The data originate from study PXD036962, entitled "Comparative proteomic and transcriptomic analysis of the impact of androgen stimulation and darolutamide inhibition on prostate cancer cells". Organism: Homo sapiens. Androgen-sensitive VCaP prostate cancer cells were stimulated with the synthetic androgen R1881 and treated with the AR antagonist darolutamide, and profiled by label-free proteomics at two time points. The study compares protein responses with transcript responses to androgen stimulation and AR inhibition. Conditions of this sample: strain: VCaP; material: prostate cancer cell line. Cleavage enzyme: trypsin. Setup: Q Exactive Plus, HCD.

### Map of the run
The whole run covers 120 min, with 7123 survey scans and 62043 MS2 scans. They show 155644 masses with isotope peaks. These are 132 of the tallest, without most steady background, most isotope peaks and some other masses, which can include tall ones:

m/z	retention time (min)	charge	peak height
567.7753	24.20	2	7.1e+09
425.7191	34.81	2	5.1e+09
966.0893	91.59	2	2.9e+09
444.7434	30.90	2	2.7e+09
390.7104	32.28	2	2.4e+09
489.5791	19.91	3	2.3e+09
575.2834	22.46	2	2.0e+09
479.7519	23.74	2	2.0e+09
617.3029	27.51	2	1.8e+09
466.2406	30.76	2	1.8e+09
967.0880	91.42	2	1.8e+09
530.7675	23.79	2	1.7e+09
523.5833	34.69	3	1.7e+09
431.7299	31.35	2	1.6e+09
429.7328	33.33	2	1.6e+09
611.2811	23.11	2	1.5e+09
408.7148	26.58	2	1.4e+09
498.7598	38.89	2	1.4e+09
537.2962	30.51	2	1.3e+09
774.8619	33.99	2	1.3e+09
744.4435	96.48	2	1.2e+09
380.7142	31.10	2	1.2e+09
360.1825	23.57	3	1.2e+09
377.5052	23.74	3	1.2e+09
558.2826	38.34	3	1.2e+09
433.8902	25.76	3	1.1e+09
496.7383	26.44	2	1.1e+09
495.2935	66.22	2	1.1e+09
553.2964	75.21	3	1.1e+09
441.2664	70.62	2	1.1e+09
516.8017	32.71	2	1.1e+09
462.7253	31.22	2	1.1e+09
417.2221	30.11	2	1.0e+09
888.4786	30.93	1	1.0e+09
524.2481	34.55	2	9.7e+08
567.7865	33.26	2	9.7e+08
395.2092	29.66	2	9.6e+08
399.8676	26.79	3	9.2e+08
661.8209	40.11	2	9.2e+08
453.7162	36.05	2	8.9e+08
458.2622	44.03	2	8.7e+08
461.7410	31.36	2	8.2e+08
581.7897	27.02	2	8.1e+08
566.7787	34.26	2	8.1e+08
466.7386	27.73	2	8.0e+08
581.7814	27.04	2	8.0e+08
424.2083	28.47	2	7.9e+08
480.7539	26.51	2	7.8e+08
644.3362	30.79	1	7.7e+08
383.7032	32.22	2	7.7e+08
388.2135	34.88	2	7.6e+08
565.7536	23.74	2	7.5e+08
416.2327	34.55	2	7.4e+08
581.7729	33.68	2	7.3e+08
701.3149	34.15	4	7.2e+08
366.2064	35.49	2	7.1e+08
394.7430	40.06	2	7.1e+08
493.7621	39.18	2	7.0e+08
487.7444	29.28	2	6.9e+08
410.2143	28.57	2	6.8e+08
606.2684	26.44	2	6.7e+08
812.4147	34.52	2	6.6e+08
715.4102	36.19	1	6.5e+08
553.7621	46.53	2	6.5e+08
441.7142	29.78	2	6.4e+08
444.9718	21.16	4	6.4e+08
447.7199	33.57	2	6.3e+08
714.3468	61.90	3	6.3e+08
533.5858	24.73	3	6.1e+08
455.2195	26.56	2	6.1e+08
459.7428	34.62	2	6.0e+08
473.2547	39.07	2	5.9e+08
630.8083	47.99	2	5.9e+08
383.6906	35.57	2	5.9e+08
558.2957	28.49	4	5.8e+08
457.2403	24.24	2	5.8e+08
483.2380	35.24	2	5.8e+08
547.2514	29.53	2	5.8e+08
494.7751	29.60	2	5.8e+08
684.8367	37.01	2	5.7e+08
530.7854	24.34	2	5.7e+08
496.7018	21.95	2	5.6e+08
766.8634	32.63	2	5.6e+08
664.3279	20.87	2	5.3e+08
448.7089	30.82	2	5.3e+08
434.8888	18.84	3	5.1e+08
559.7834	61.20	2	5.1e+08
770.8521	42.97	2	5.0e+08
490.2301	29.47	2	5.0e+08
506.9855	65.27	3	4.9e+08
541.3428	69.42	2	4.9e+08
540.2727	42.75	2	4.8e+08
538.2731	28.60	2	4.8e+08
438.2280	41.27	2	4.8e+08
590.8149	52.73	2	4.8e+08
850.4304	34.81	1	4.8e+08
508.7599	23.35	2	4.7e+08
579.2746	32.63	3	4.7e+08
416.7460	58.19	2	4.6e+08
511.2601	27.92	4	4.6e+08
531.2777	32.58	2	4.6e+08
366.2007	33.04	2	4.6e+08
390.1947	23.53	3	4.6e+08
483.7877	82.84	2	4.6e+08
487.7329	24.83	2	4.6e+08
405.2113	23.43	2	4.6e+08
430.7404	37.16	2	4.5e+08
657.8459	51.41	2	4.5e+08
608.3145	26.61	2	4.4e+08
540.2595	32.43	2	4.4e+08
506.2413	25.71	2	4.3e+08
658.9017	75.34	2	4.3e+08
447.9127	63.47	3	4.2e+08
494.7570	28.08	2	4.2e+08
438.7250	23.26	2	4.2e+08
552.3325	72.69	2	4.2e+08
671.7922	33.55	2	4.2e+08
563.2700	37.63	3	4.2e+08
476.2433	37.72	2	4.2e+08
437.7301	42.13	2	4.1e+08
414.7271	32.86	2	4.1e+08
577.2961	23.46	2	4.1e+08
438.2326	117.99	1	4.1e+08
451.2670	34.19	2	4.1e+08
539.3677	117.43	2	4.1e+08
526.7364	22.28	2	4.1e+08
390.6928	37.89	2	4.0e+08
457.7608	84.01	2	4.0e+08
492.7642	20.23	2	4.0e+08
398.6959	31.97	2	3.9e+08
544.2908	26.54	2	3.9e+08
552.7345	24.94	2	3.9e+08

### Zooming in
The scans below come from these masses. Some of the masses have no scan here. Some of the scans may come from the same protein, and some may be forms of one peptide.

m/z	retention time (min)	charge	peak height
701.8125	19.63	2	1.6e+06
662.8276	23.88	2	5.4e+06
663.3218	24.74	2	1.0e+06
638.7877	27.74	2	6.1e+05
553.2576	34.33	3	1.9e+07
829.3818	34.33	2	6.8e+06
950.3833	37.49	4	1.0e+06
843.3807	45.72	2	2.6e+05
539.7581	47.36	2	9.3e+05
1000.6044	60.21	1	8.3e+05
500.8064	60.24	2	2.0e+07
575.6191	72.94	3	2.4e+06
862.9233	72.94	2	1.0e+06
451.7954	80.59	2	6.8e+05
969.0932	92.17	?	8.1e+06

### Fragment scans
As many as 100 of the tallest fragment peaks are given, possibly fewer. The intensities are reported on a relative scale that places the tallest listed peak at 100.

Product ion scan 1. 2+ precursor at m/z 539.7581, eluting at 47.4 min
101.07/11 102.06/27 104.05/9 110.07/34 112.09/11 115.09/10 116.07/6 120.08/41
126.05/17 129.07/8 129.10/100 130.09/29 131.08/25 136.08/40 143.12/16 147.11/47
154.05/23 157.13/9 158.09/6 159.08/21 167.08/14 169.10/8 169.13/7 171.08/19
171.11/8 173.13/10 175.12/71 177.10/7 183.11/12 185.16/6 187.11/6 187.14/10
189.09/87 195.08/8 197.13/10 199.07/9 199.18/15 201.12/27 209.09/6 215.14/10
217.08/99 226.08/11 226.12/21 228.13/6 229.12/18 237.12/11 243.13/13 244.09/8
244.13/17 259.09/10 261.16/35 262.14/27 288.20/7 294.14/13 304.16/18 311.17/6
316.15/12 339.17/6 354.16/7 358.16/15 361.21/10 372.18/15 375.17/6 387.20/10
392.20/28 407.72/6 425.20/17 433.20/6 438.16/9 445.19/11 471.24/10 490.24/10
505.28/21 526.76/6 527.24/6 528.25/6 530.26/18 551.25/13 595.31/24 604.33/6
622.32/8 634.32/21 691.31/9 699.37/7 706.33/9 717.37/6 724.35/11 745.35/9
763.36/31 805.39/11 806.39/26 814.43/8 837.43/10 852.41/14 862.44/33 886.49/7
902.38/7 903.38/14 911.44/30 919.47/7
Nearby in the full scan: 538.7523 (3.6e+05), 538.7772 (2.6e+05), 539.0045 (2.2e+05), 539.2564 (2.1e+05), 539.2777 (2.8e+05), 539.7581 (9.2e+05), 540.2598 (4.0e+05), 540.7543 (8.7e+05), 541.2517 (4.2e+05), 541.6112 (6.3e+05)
Possible peptides:
1. SEVEELMNK [0.99]
Peak annotations:
102.06,Imm-E
104.05,Imm-M
129.10,y1-H2O
130.09,y1-NH3
147.11,y1
189.09,a2
199.07,b2-H2O
217.08,b2
244.13,y2-NH3
261.16,y2
316.15,b3
354.16,internal EEL-H2O
358.16,internal EVE
372.18,internal EEL
375.17,y3-NH3
392.20,y3
445.19,b4
471.24,internal VEEL
505.28,y4
634.32,y5
745.35,y6-H2O
763.36,y6
862.44,y7

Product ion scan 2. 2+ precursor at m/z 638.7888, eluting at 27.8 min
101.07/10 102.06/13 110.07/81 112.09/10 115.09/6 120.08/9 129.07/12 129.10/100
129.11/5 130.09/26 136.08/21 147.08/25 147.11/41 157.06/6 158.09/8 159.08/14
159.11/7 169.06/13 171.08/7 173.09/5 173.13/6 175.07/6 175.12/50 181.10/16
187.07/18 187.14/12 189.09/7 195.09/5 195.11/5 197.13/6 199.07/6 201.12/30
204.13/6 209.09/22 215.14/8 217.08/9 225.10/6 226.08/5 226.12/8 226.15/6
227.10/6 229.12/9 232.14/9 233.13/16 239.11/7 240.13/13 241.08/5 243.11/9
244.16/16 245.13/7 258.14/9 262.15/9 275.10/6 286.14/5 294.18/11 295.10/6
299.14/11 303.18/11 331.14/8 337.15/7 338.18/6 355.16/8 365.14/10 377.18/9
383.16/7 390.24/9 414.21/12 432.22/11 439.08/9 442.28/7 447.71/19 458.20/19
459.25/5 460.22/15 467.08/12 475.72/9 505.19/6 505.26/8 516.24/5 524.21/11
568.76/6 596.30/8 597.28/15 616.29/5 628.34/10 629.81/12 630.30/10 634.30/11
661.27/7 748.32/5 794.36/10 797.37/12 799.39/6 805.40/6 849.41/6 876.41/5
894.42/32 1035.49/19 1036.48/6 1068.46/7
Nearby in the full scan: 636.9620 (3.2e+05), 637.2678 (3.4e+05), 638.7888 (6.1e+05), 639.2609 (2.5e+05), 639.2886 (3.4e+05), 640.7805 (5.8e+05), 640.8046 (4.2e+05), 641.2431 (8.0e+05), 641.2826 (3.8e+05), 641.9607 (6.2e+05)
Possible peptides:
1. [-17.0265]-QPSSPYEDKDK [0.99]
Peak annotations:
101.07,Imm-Q
102.06,Imm-E
129.10,y1-H2O
130.09,y1-NH3
136.08,Imm-Y
147.11,y1
181.10,a2
209.09,b2
355.16,a4
365.14,b4-H2O
383.16,b4
390.24,y3
447.71,y7(2+)
505.26,y4
616.29,y5-H2O
634.30,y5
797.37,y6
876.41,y7-H2O
894.42,y7

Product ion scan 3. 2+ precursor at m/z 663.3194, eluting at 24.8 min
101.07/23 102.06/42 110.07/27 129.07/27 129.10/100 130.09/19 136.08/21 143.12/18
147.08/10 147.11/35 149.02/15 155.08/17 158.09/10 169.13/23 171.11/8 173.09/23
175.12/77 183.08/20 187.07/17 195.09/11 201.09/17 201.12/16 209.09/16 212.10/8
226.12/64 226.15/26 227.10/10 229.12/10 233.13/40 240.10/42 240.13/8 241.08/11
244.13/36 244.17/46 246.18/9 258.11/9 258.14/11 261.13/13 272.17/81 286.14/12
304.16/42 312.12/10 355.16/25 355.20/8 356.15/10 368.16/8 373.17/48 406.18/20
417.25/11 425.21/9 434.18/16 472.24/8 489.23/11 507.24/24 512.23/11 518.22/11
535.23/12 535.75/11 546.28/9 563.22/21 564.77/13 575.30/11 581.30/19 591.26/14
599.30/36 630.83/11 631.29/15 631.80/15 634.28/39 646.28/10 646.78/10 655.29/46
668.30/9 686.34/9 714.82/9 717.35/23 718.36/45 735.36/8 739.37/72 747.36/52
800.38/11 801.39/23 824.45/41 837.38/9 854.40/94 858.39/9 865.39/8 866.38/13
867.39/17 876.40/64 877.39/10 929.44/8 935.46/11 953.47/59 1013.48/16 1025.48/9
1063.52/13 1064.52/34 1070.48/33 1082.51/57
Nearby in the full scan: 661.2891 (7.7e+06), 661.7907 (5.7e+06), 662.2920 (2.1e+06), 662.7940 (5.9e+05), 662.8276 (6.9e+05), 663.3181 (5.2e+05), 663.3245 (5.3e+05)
Possible peptides:
1. DKEVN[+0.9840]SQVYSR [0.98]
Peak annotations:
101.07,Imm-Q
102.06,Imm-E
136.08,Imm-Y
158.09,y1-NH3
175.12,y1
226.12,b2-H2O
227.10,b2-NH3
244.13,b2
355.16,b3-H2O
356.15,b3-NH3
373.17,b3
425.21,y3
472.24,b4
739.37,y6
837.38,y7-NH3
854.40,y7
935.46,y8-H2O
953.47,y8
1082.51,y9

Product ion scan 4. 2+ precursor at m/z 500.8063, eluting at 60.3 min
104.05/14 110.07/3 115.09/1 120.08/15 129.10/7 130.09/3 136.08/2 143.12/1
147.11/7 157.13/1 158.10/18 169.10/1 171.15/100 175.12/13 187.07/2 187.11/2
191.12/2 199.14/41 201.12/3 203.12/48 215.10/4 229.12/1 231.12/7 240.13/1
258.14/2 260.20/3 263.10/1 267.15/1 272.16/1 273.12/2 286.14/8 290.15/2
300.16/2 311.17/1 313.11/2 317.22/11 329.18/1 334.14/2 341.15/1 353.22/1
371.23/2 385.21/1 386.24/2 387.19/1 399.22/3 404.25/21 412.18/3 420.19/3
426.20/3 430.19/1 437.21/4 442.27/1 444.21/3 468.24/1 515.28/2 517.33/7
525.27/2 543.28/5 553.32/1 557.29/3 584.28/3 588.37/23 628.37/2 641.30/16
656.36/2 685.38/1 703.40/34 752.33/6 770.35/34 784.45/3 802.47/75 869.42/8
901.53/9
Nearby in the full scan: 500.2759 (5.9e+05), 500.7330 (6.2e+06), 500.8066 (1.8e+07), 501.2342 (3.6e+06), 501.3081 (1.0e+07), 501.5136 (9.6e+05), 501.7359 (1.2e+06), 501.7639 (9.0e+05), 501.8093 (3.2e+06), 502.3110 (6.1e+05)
Possible peptides:
1. VVVDALSGLK [0.99]
Peak annotations:
129.10,y1-H2O
130.09,y1-NH3
147.11,y1
171.15,a2
187.07,internal DA
187.11,internal VD-CO
199.14,b2
201.12,internal LS
215.10,internal VD
240.13,internal LSG-H2O
258.14,internal LSG
260.20,y2
272.16,internal ALS
286.14,internal VDA
300.16,internal DAL
317.22,y3
329.18,internal ALSG
371.23,internal LSGL
385.21,internal VVDA
386.24,y4-H2O
387.19,internal DALS
399.22,internal VDAL
404.25,y4
442.27,y9-H2O(2+)
517.33,y5
588.37,y6
685.38,y7-H2O
703.40,y7
784.45,y8-H2O
802.47,y8
901.53,y9

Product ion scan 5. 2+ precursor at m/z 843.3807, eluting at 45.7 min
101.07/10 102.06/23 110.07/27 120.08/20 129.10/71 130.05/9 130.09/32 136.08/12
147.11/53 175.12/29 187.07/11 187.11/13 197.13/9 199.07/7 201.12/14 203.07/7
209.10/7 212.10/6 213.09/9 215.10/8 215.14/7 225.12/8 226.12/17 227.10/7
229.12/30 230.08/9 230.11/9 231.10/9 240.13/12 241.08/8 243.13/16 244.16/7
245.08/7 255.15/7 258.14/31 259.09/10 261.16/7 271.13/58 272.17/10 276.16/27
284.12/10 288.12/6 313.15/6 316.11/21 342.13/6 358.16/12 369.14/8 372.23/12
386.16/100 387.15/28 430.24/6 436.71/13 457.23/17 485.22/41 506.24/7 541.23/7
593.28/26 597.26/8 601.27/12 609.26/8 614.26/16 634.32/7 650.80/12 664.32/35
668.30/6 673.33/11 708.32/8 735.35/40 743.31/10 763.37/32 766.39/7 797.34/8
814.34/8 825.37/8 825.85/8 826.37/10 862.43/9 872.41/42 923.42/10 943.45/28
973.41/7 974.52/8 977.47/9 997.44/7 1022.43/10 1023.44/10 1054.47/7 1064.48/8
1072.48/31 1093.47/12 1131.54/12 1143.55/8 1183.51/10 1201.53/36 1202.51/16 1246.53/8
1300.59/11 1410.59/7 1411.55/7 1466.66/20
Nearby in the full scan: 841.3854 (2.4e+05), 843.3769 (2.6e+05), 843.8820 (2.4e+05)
Possible peptides:
1. [+27.9949]-ELDVEEAHAASTEEK [0.90]
Peak annotations:
102.06,Imm-E
110.07,Imm-H
129.10,y1-H2O
130.05,a1
130.09,y1-NH3
147.11,y1
187.11,internal DV-CO
201.12,internal LD-CO
209.10,internal AH
212.10,internal AAS-H2O
213.09,internal TE-H2O
215.10,internal DV
229.12,internal LD
230.11,internal AAS
231.10,internal TE
241.08,internal EE-H2O
243.13,a2
258.14,y2-H2O
259.09,internal EE
271.13,b2
276.16,y2
358.16,a3
386.16,b3
436.71,y8(2+)
457.23,a4
485.22,b4
506.24,y4
593.28,y5
601.27,y11(2+)
614.26,b5
650.80,y12(2+)
664.32,y6
708.32,y13(2+)
735.35,y7
743.31,b6
814.34,b7
872.41,y8
943.45,y9
1054.47,y10-H2O
1072.48,y10
1093.47,b10
1183.51,y11-H2O
1201.53,y11
1300.59,y12
1410.59,b13

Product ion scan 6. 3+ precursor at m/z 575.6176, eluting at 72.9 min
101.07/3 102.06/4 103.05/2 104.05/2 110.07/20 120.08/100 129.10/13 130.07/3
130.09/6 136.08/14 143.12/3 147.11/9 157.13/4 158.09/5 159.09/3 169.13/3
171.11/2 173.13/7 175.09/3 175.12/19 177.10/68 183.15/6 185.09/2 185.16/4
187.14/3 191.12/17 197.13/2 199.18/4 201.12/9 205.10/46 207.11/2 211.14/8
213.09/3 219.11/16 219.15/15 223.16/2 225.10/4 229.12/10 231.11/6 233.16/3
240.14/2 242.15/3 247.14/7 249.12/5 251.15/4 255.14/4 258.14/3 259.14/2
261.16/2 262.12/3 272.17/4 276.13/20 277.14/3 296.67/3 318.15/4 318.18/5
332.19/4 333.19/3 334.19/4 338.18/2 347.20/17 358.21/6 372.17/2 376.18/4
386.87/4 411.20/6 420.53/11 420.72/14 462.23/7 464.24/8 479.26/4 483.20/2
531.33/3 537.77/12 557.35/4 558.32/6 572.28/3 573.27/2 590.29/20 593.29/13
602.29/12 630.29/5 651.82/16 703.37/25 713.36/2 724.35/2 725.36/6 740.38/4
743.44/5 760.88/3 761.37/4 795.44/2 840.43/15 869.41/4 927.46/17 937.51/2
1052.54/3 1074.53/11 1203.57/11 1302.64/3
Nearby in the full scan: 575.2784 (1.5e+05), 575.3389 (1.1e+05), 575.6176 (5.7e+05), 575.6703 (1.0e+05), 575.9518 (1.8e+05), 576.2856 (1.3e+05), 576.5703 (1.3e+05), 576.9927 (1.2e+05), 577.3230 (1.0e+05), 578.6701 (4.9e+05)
Possible peptides:
1. GFAFVEFSHLQDATR [0.99]
Peak annotations:
101.07,Imm-Q
102.06,Imm-E
110.07,Imm-H
120.08,Imm-F
158.09,y1-NH3
175.12,y1
177.10,a2
191.12,internal FA-CO
201.12,internal VE-CO
205.10,b2
219.11,internal FA
219.15,internal FV-CO
223.16,internal HL-CO
225.10,internal SH
229.12,internal VE
242.15,internal LQ
247.14,internal FV
251.15,internal HL
259.14,y2-NH3
276.13,b3
318.18,internal AFV
338.18,internal SHL
347.20,y3
376.18,internal FVE
420.72,y7(2+)
462.23,y4
464.24,y8(2+)
537.77,y9(2+)
572.28,y5-H2O
590.29,y5
593.29,y10-H2O(2+)
602.29,y10(2+)
651.82,y11(2+)
703.37,y6
760.88,y13(2+)
761.37,y13(2+) iso1
840.43,y7
927.46,y8
1074.53,y9
1203.57,y10
1302.64,y11

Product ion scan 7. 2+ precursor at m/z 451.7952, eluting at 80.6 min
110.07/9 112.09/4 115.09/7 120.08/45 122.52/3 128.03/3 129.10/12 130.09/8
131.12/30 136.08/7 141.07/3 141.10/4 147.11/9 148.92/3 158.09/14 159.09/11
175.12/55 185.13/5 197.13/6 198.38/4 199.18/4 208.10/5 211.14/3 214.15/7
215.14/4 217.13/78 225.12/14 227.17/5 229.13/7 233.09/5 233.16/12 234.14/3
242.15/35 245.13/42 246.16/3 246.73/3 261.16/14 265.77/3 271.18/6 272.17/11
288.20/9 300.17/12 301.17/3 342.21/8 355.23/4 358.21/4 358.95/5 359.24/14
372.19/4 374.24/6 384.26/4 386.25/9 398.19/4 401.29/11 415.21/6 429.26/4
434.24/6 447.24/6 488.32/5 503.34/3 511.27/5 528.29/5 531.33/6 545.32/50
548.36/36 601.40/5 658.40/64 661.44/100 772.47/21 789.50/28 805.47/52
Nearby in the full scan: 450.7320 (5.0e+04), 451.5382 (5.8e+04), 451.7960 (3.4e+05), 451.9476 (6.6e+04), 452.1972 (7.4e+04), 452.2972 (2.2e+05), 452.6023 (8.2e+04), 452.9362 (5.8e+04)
Possible peptides:
1. IQLFLLR [0.99]
Peak annotations:
112.09,Imm-R-NH3
120.08,Imm-F
158.09,y1-NH3
175.12,y1
214.15,a2
225.12,b2-NH3
242.15,b2
271.18,y2-NH3
288.20,y2
355.23,b3
374.24,internal LFL
384.26,y3-NH3
401.29,y3
531.33,y4-NH3
548.36,y4
661.44,y5
772.47,y6-NH3
789.50,y6

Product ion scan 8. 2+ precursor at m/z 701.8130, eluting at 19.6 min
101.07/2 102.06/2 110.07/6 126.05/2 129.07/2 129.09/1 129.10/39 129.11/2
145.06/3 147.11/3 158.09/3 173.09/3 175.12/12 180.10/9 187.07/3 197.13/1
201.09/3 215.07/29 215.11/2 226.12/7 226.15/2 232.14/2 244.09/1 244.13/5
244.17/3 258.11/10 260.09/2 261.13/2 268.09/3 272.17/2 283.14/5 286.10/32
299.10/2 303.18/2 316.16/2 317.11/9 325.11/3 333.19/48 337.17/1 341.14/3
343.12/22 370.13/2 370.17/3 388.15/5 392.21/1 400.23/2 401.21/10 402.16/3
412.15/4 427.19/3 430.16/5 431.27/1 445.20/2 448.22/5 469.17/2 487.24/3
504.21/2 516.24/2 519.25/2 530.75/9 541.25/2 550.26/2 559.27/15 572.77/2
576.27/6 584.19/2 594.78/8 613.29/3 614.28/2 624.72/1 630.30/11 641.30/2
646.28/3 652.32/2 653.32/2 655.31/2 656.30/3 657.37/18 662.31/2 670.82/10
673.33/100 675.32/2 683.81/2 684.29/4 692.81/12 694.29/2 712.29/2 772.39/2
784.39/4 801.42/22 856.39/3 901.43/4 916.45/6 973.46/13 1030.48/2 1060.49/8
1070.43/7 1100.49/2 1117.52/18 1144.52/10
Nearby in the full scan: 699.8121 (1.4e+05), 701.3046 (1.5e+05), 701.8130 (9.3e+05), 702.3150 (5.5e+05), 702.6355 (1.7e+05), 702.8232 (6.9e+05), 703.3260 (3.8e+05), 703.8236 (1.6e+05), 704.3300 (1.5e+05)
Possible peptides:
1. [+27.9949]-DAAGSGDKPGADTGR [0.90]
Peak annotations:
101.07,internal AG-CO
129.07,internal AG
129.11,Imm-R
145.06,internal GS
158.09,y1-NH3
175.12,y1
187.07,a2
215.07,b2
215.11,y2-NH3
226.12,internal PGA
226.15,internal KP
232.14,y2
244.09,internal GAD
244.13,internal DK
258.11,a3
260.09,internal SGD
268.09,b3-H2O
286.10,b3
316.16,y3-NH3
317.11,internal GSGD
325.11,b4-H2O
333.19,y3
337.17,y7(2+)
341.14,internal PGAD
343.12,b4
392.21,y8-H2O(2+)
401.21,y8(2+)
402.16,a5
412.15,b5-H2O
430.16,b5
448.22,y4
469.17,b6-H2O
487.24,y10(2+)
519.25,y5
530.75,y11(2+)
550.26,y12-H2O(2+)
559.27,y12(2+)
576.27,y6
584.19,b7-H2O
594.78,y13(2+)
630.30,y14(2+)
655.31,y7-H2O
656.30,y7-NH3
673.33,y7
692.81,p-H2O(2+)
712.29,b8-H2O
784.39,y8-NH3
801.42,y8
916.45,y9
973.46,y10
1060.49,y11
1070.43,b12
1100.49,y12-NH3
1117.52,y12

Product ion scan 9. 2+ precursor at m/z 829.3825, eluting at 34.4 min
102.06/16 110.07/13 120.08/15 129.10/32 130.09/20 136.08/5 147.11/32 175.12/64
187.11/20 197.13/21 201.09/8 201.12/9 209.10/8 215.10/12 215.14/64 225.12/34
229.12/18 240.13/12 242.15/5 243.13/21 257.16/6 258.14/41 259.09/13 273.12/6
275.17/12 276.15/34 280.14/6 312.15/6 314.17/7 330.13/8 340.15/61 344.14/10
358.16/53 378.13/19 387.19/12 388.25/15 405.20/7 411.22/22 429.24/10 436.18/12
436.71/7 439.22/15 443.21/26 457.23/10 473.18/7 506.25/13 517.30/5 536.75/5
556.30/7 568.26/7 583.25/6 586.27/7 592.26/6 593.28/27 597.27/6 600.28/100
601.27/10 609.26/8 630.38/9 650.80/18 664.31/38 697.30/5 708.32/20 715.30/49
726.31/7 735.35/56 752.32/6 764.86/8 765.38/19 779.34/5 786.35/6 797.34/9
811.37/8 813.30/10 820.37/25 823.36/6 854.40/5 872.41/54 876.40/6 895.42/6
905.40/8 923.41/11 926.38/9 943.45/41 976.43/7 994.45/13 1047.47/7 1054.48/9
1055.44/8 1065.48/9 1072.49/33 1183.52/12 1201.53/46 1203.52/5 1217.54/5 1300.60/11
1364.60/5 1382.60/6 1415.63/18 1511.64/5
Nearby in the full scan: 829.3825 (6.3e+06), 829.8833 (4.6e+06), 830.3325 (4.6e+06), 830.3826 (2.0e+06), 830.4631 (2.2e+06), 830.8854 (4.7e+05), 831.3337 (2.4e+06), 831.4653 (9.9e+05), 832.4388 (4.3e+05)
Relative to scan 5, the neutral mass is about 28.00 Da lighter. Shared peaks include scan 5's y8(2+), y9, y10, y11, y11(2+), y12, y12(2+) and y13(2+). Moved by the same mass: scan 5's b2 to 243.13, b3 to 358.16, b4 to 457.23, b5 to 586.27, b7 to 786.35.
Possible peptides:
1. ELDVEEAHAASTEEK [0.99]
Peak annotations:
102.06,a1
110.07,Imm-H
129.10,y1-H2O
130.09,y1-NH3
147.11,y1
201.09,internal EA
201.12,internal LD-CO
209.10,internal AH
215.14,a2
225.12,b2-H2O
229.12,internal LD
243.13,b2
258.14,y2-H2O
259.09,internal EE
276.15,y2
280.14,internal AHA
330.13,internal EEA
340.15,b3-H2O
344.14,internal DVE
358.16,b3
387.19,y3-H2O
405.20,y3
436.71,y8(2+)
439.22,b4-H2O
457.23,b4
506.25,y4
536.75,y10(2+)
568.26,b5-H2O
586.27,b5
592.26,y11-H2O(2+)
593.28,y5
601.27,y11(2+)
650.80,y12(2+)
664.31,y6
697.30,b6-H2O
708.32,y13(2+)
735.35,y7
764.86,y14(2+)
786.35,b7
820.37,p-H2O(2+)
854.40,y8-H2O
872.41,y8
895.42,a8
905.40,b8-H2O
923.41,b8
943.45,y9
976.43,b9-H2O
994.45,b9
1047.47,b10-H2O
1054.48,y10-H2O
1065.48,b10
1072.49,y10
1183.52,y11-H2O
1201.53,y11
1300.60,y12
1364.60,b13-H2O
1382.60,b13
1415.63,y13
1511.64,b14

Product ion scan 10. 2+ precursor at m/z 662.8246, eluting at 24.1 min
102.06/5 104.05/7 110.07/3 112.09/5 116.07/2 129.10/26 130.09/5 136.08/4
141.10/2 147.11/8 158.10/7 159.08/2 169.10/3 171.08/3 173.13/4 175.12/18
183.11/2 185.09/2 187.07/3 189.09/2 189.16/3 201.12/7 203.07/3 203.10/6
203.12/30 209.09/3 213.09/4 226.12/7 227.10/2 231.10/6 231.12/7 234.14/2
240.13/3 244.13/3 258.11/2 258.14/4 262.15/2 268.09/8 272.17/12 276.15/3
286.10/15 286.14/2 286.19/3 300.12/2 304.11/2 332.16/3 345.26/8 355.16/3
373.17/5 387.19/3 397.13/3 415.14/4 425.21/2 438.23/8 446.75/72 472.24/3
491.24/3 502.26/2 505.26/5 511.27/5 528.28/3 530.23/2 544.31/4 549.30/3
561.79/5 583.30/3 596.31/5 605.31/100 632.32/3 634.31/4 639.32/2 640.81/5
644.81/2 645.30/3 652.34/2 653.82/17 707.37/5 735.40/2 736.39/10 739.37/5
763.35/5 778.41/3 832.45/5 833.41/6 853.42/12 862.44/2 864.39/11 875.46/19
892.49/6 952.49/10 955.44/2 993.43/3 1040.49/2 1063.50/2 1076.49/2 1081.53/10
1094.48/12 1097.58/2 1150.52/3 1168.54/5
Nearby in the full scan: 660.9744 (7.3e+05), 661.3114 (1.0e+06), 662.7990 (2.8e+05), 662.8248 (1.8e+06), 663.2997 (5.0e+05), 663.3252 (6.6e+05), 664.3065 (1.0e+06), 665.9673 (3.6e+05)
Against scan 3, this peptide measures about 0.99 Da lighter. The peaks in common include that scan's b2, b3, b4, y1, y3 and y6. Shifted by that mass: that scan's y7 to 853.42, y8 to 952.49, y9 to 1081.53.
Possible peptides:
1. DKEVNSQVYSR [0.90]
Peak annotations:
102.06,Imm-E
112.09,Imm-R-NH3
136.08,Imm-Y
175.12,y1
226.12,b2-H2O
227.10,b2-NH3
244.13,b2
262.15,y2
355.16,b3-H2O
373.17,b3
425.21,y3
472.24,b4
596.31,y10-H2O(2+)
605.31,y10(2+)
652.34,y5
653.82,p-H2O(2+)
739.37,y6
853.42,y7
952.49,y8
1063.50,b9
1081.53,y9
1150.52,b10

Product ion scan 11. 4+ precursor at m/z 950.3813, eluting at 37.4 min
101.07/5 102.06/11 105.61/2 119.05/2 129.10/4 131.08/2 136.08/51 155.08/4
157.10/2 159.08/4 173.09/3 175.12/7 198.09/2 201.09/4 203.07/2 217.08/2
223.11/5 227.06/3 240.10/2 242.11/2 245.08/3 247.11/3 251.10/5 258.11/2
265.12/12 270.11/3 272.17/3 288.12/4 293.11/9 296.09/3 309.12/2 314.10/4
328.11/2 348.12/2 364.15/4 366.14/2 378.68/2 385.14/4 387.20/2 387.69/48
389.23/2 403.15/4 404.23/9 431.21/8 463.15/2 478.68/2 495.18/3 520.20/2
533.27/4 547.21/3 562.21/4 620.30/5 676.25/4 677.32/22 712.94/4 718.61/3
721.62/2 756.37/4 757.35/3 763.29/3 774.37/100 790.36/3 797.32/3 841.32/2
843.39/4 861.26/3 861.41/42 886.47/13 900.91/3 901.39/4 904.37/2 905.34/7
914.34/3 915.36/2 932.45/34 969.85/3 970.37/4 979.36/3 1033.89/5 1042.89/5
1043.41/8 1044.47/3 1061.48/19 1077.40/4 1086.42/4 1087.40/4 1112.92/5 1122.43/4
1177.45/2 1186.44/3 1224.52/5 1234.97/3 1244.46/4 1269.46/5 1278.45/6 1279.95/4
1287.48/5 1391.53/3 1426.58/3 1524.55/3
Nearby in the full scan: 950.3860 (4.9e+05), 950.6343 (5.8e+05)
Possible peptides:
1. EYGSQEGKHDYDDSSEEQSAEDSYEASPGSETQR selected as M+1 [0.50]
2. EYGSQ[+0.9840]EGKHDYDDSSEEQSAEDSYEASPGSETQR [0.10]
3. EYGSQEGKHDYDDSSEEQ[+0.9840]SAEDSYEASPGSETQR [0.05]
4. something unlisted [0.35]
Peak annotations for the leading candidate:
101.07,Imm-Q
102.06,a1
131.08,internal SA-CO
136.08,Imm-Y
155.08,internal PG
159.08,internal SA
173.09,internal AE-CO
175.12,y1
201.09,internal AE
203.07,internal DS
217.08,internal SE
223.11,internal SY-CO
227.06,internal ED-H2O
240.10,internal QE-H2O
242.11,internal SPG
245.08,internal ED
251.10,internal SY
258.11,internal QE
265.12,a2
270.11,internal SAE-H2O
288.12,internal SAE
293.11,b2
378.68,y7-H2O(2+)
387.20,y3-NH3
387.69,y7(2+)
403.15,internal SAED
404.23,y3
431.21,y8(2+)
533.27,y4
547.21,b5-H2O
620.30,y5
676.25,b6-H2O
677.32,y6
756.37,y7-H2O
757.35,y7-NH3
774.37,y7
797.32,b14-H2O(2+)
841.32,b15-NH3(2+)
843.39,y8-H2O
861.41,y8
905.34,b16-H2O(2+)
914.34,b16(2+)
932.45,y9
969.85,b17-H2O(2+)
970.37,b17-NH3(2+)
1033.89,b18-H2O(2+)
1042.89,b18(2+)
1044.47,y10-NH3
1061.48,y10
1077.40,b19-H2O(2+)
1086.42,b19(2+)
1112.92,b20-H2O(2+)
1177.45,b21-H2O(2+)
1186.44,b21(2+)
1224.52,y11
1234.97,b22-H2O(2+)
1287.48,b23(2+)
1391.53,y25(2+)

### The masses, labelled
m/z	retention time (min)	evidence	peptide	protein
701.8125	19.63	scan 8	[+27.9949]-DAAGSGDKPGADTGR	MRPL53
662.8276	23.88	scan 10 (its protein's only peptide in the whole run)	DKEVNSQVYSR	ATP9A (rests on one peptide)
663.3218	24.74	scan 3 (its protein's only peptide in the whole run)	DKEVN[+0.9840]SQVYSR	ATP9A (rests on one peptide)
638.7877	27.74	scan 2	[-17.0265]-QPSSPYEDKDK	SRRM2
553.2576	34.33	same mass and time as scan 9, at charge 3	ELDVEEAHAASTEEK	DCPS
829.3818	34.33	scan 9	ELDVEEAHAASTEEK	DCPS
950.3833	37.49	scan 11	EYGSQEGKHDYDDSSEEQSAEDSYEASPGSETQR selected as M+1 (only a guess)	RBM10, if the peptide is right
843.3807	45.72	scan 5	[+27.9949]-ELDVEEAHAASTEEK	DCPS
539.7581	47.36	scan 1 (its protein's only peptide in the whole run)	SEVEELMNK	ARHGAP10 (rests on one peptide)
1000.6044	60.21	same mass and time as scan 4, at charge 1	VVVDALSGLK	CKMT1A
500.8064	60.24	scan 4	VVVDALSGLK	CKMT1A
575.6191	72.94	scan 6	GFAFVEFSHLQDATR	RBM10
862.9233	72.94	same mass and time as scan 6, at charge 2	GFAFVEFSHLQDATR	RBM10
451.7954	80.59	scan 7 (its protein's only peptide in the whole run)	IQLFLLR	FAAH2 (rests on one peptide)
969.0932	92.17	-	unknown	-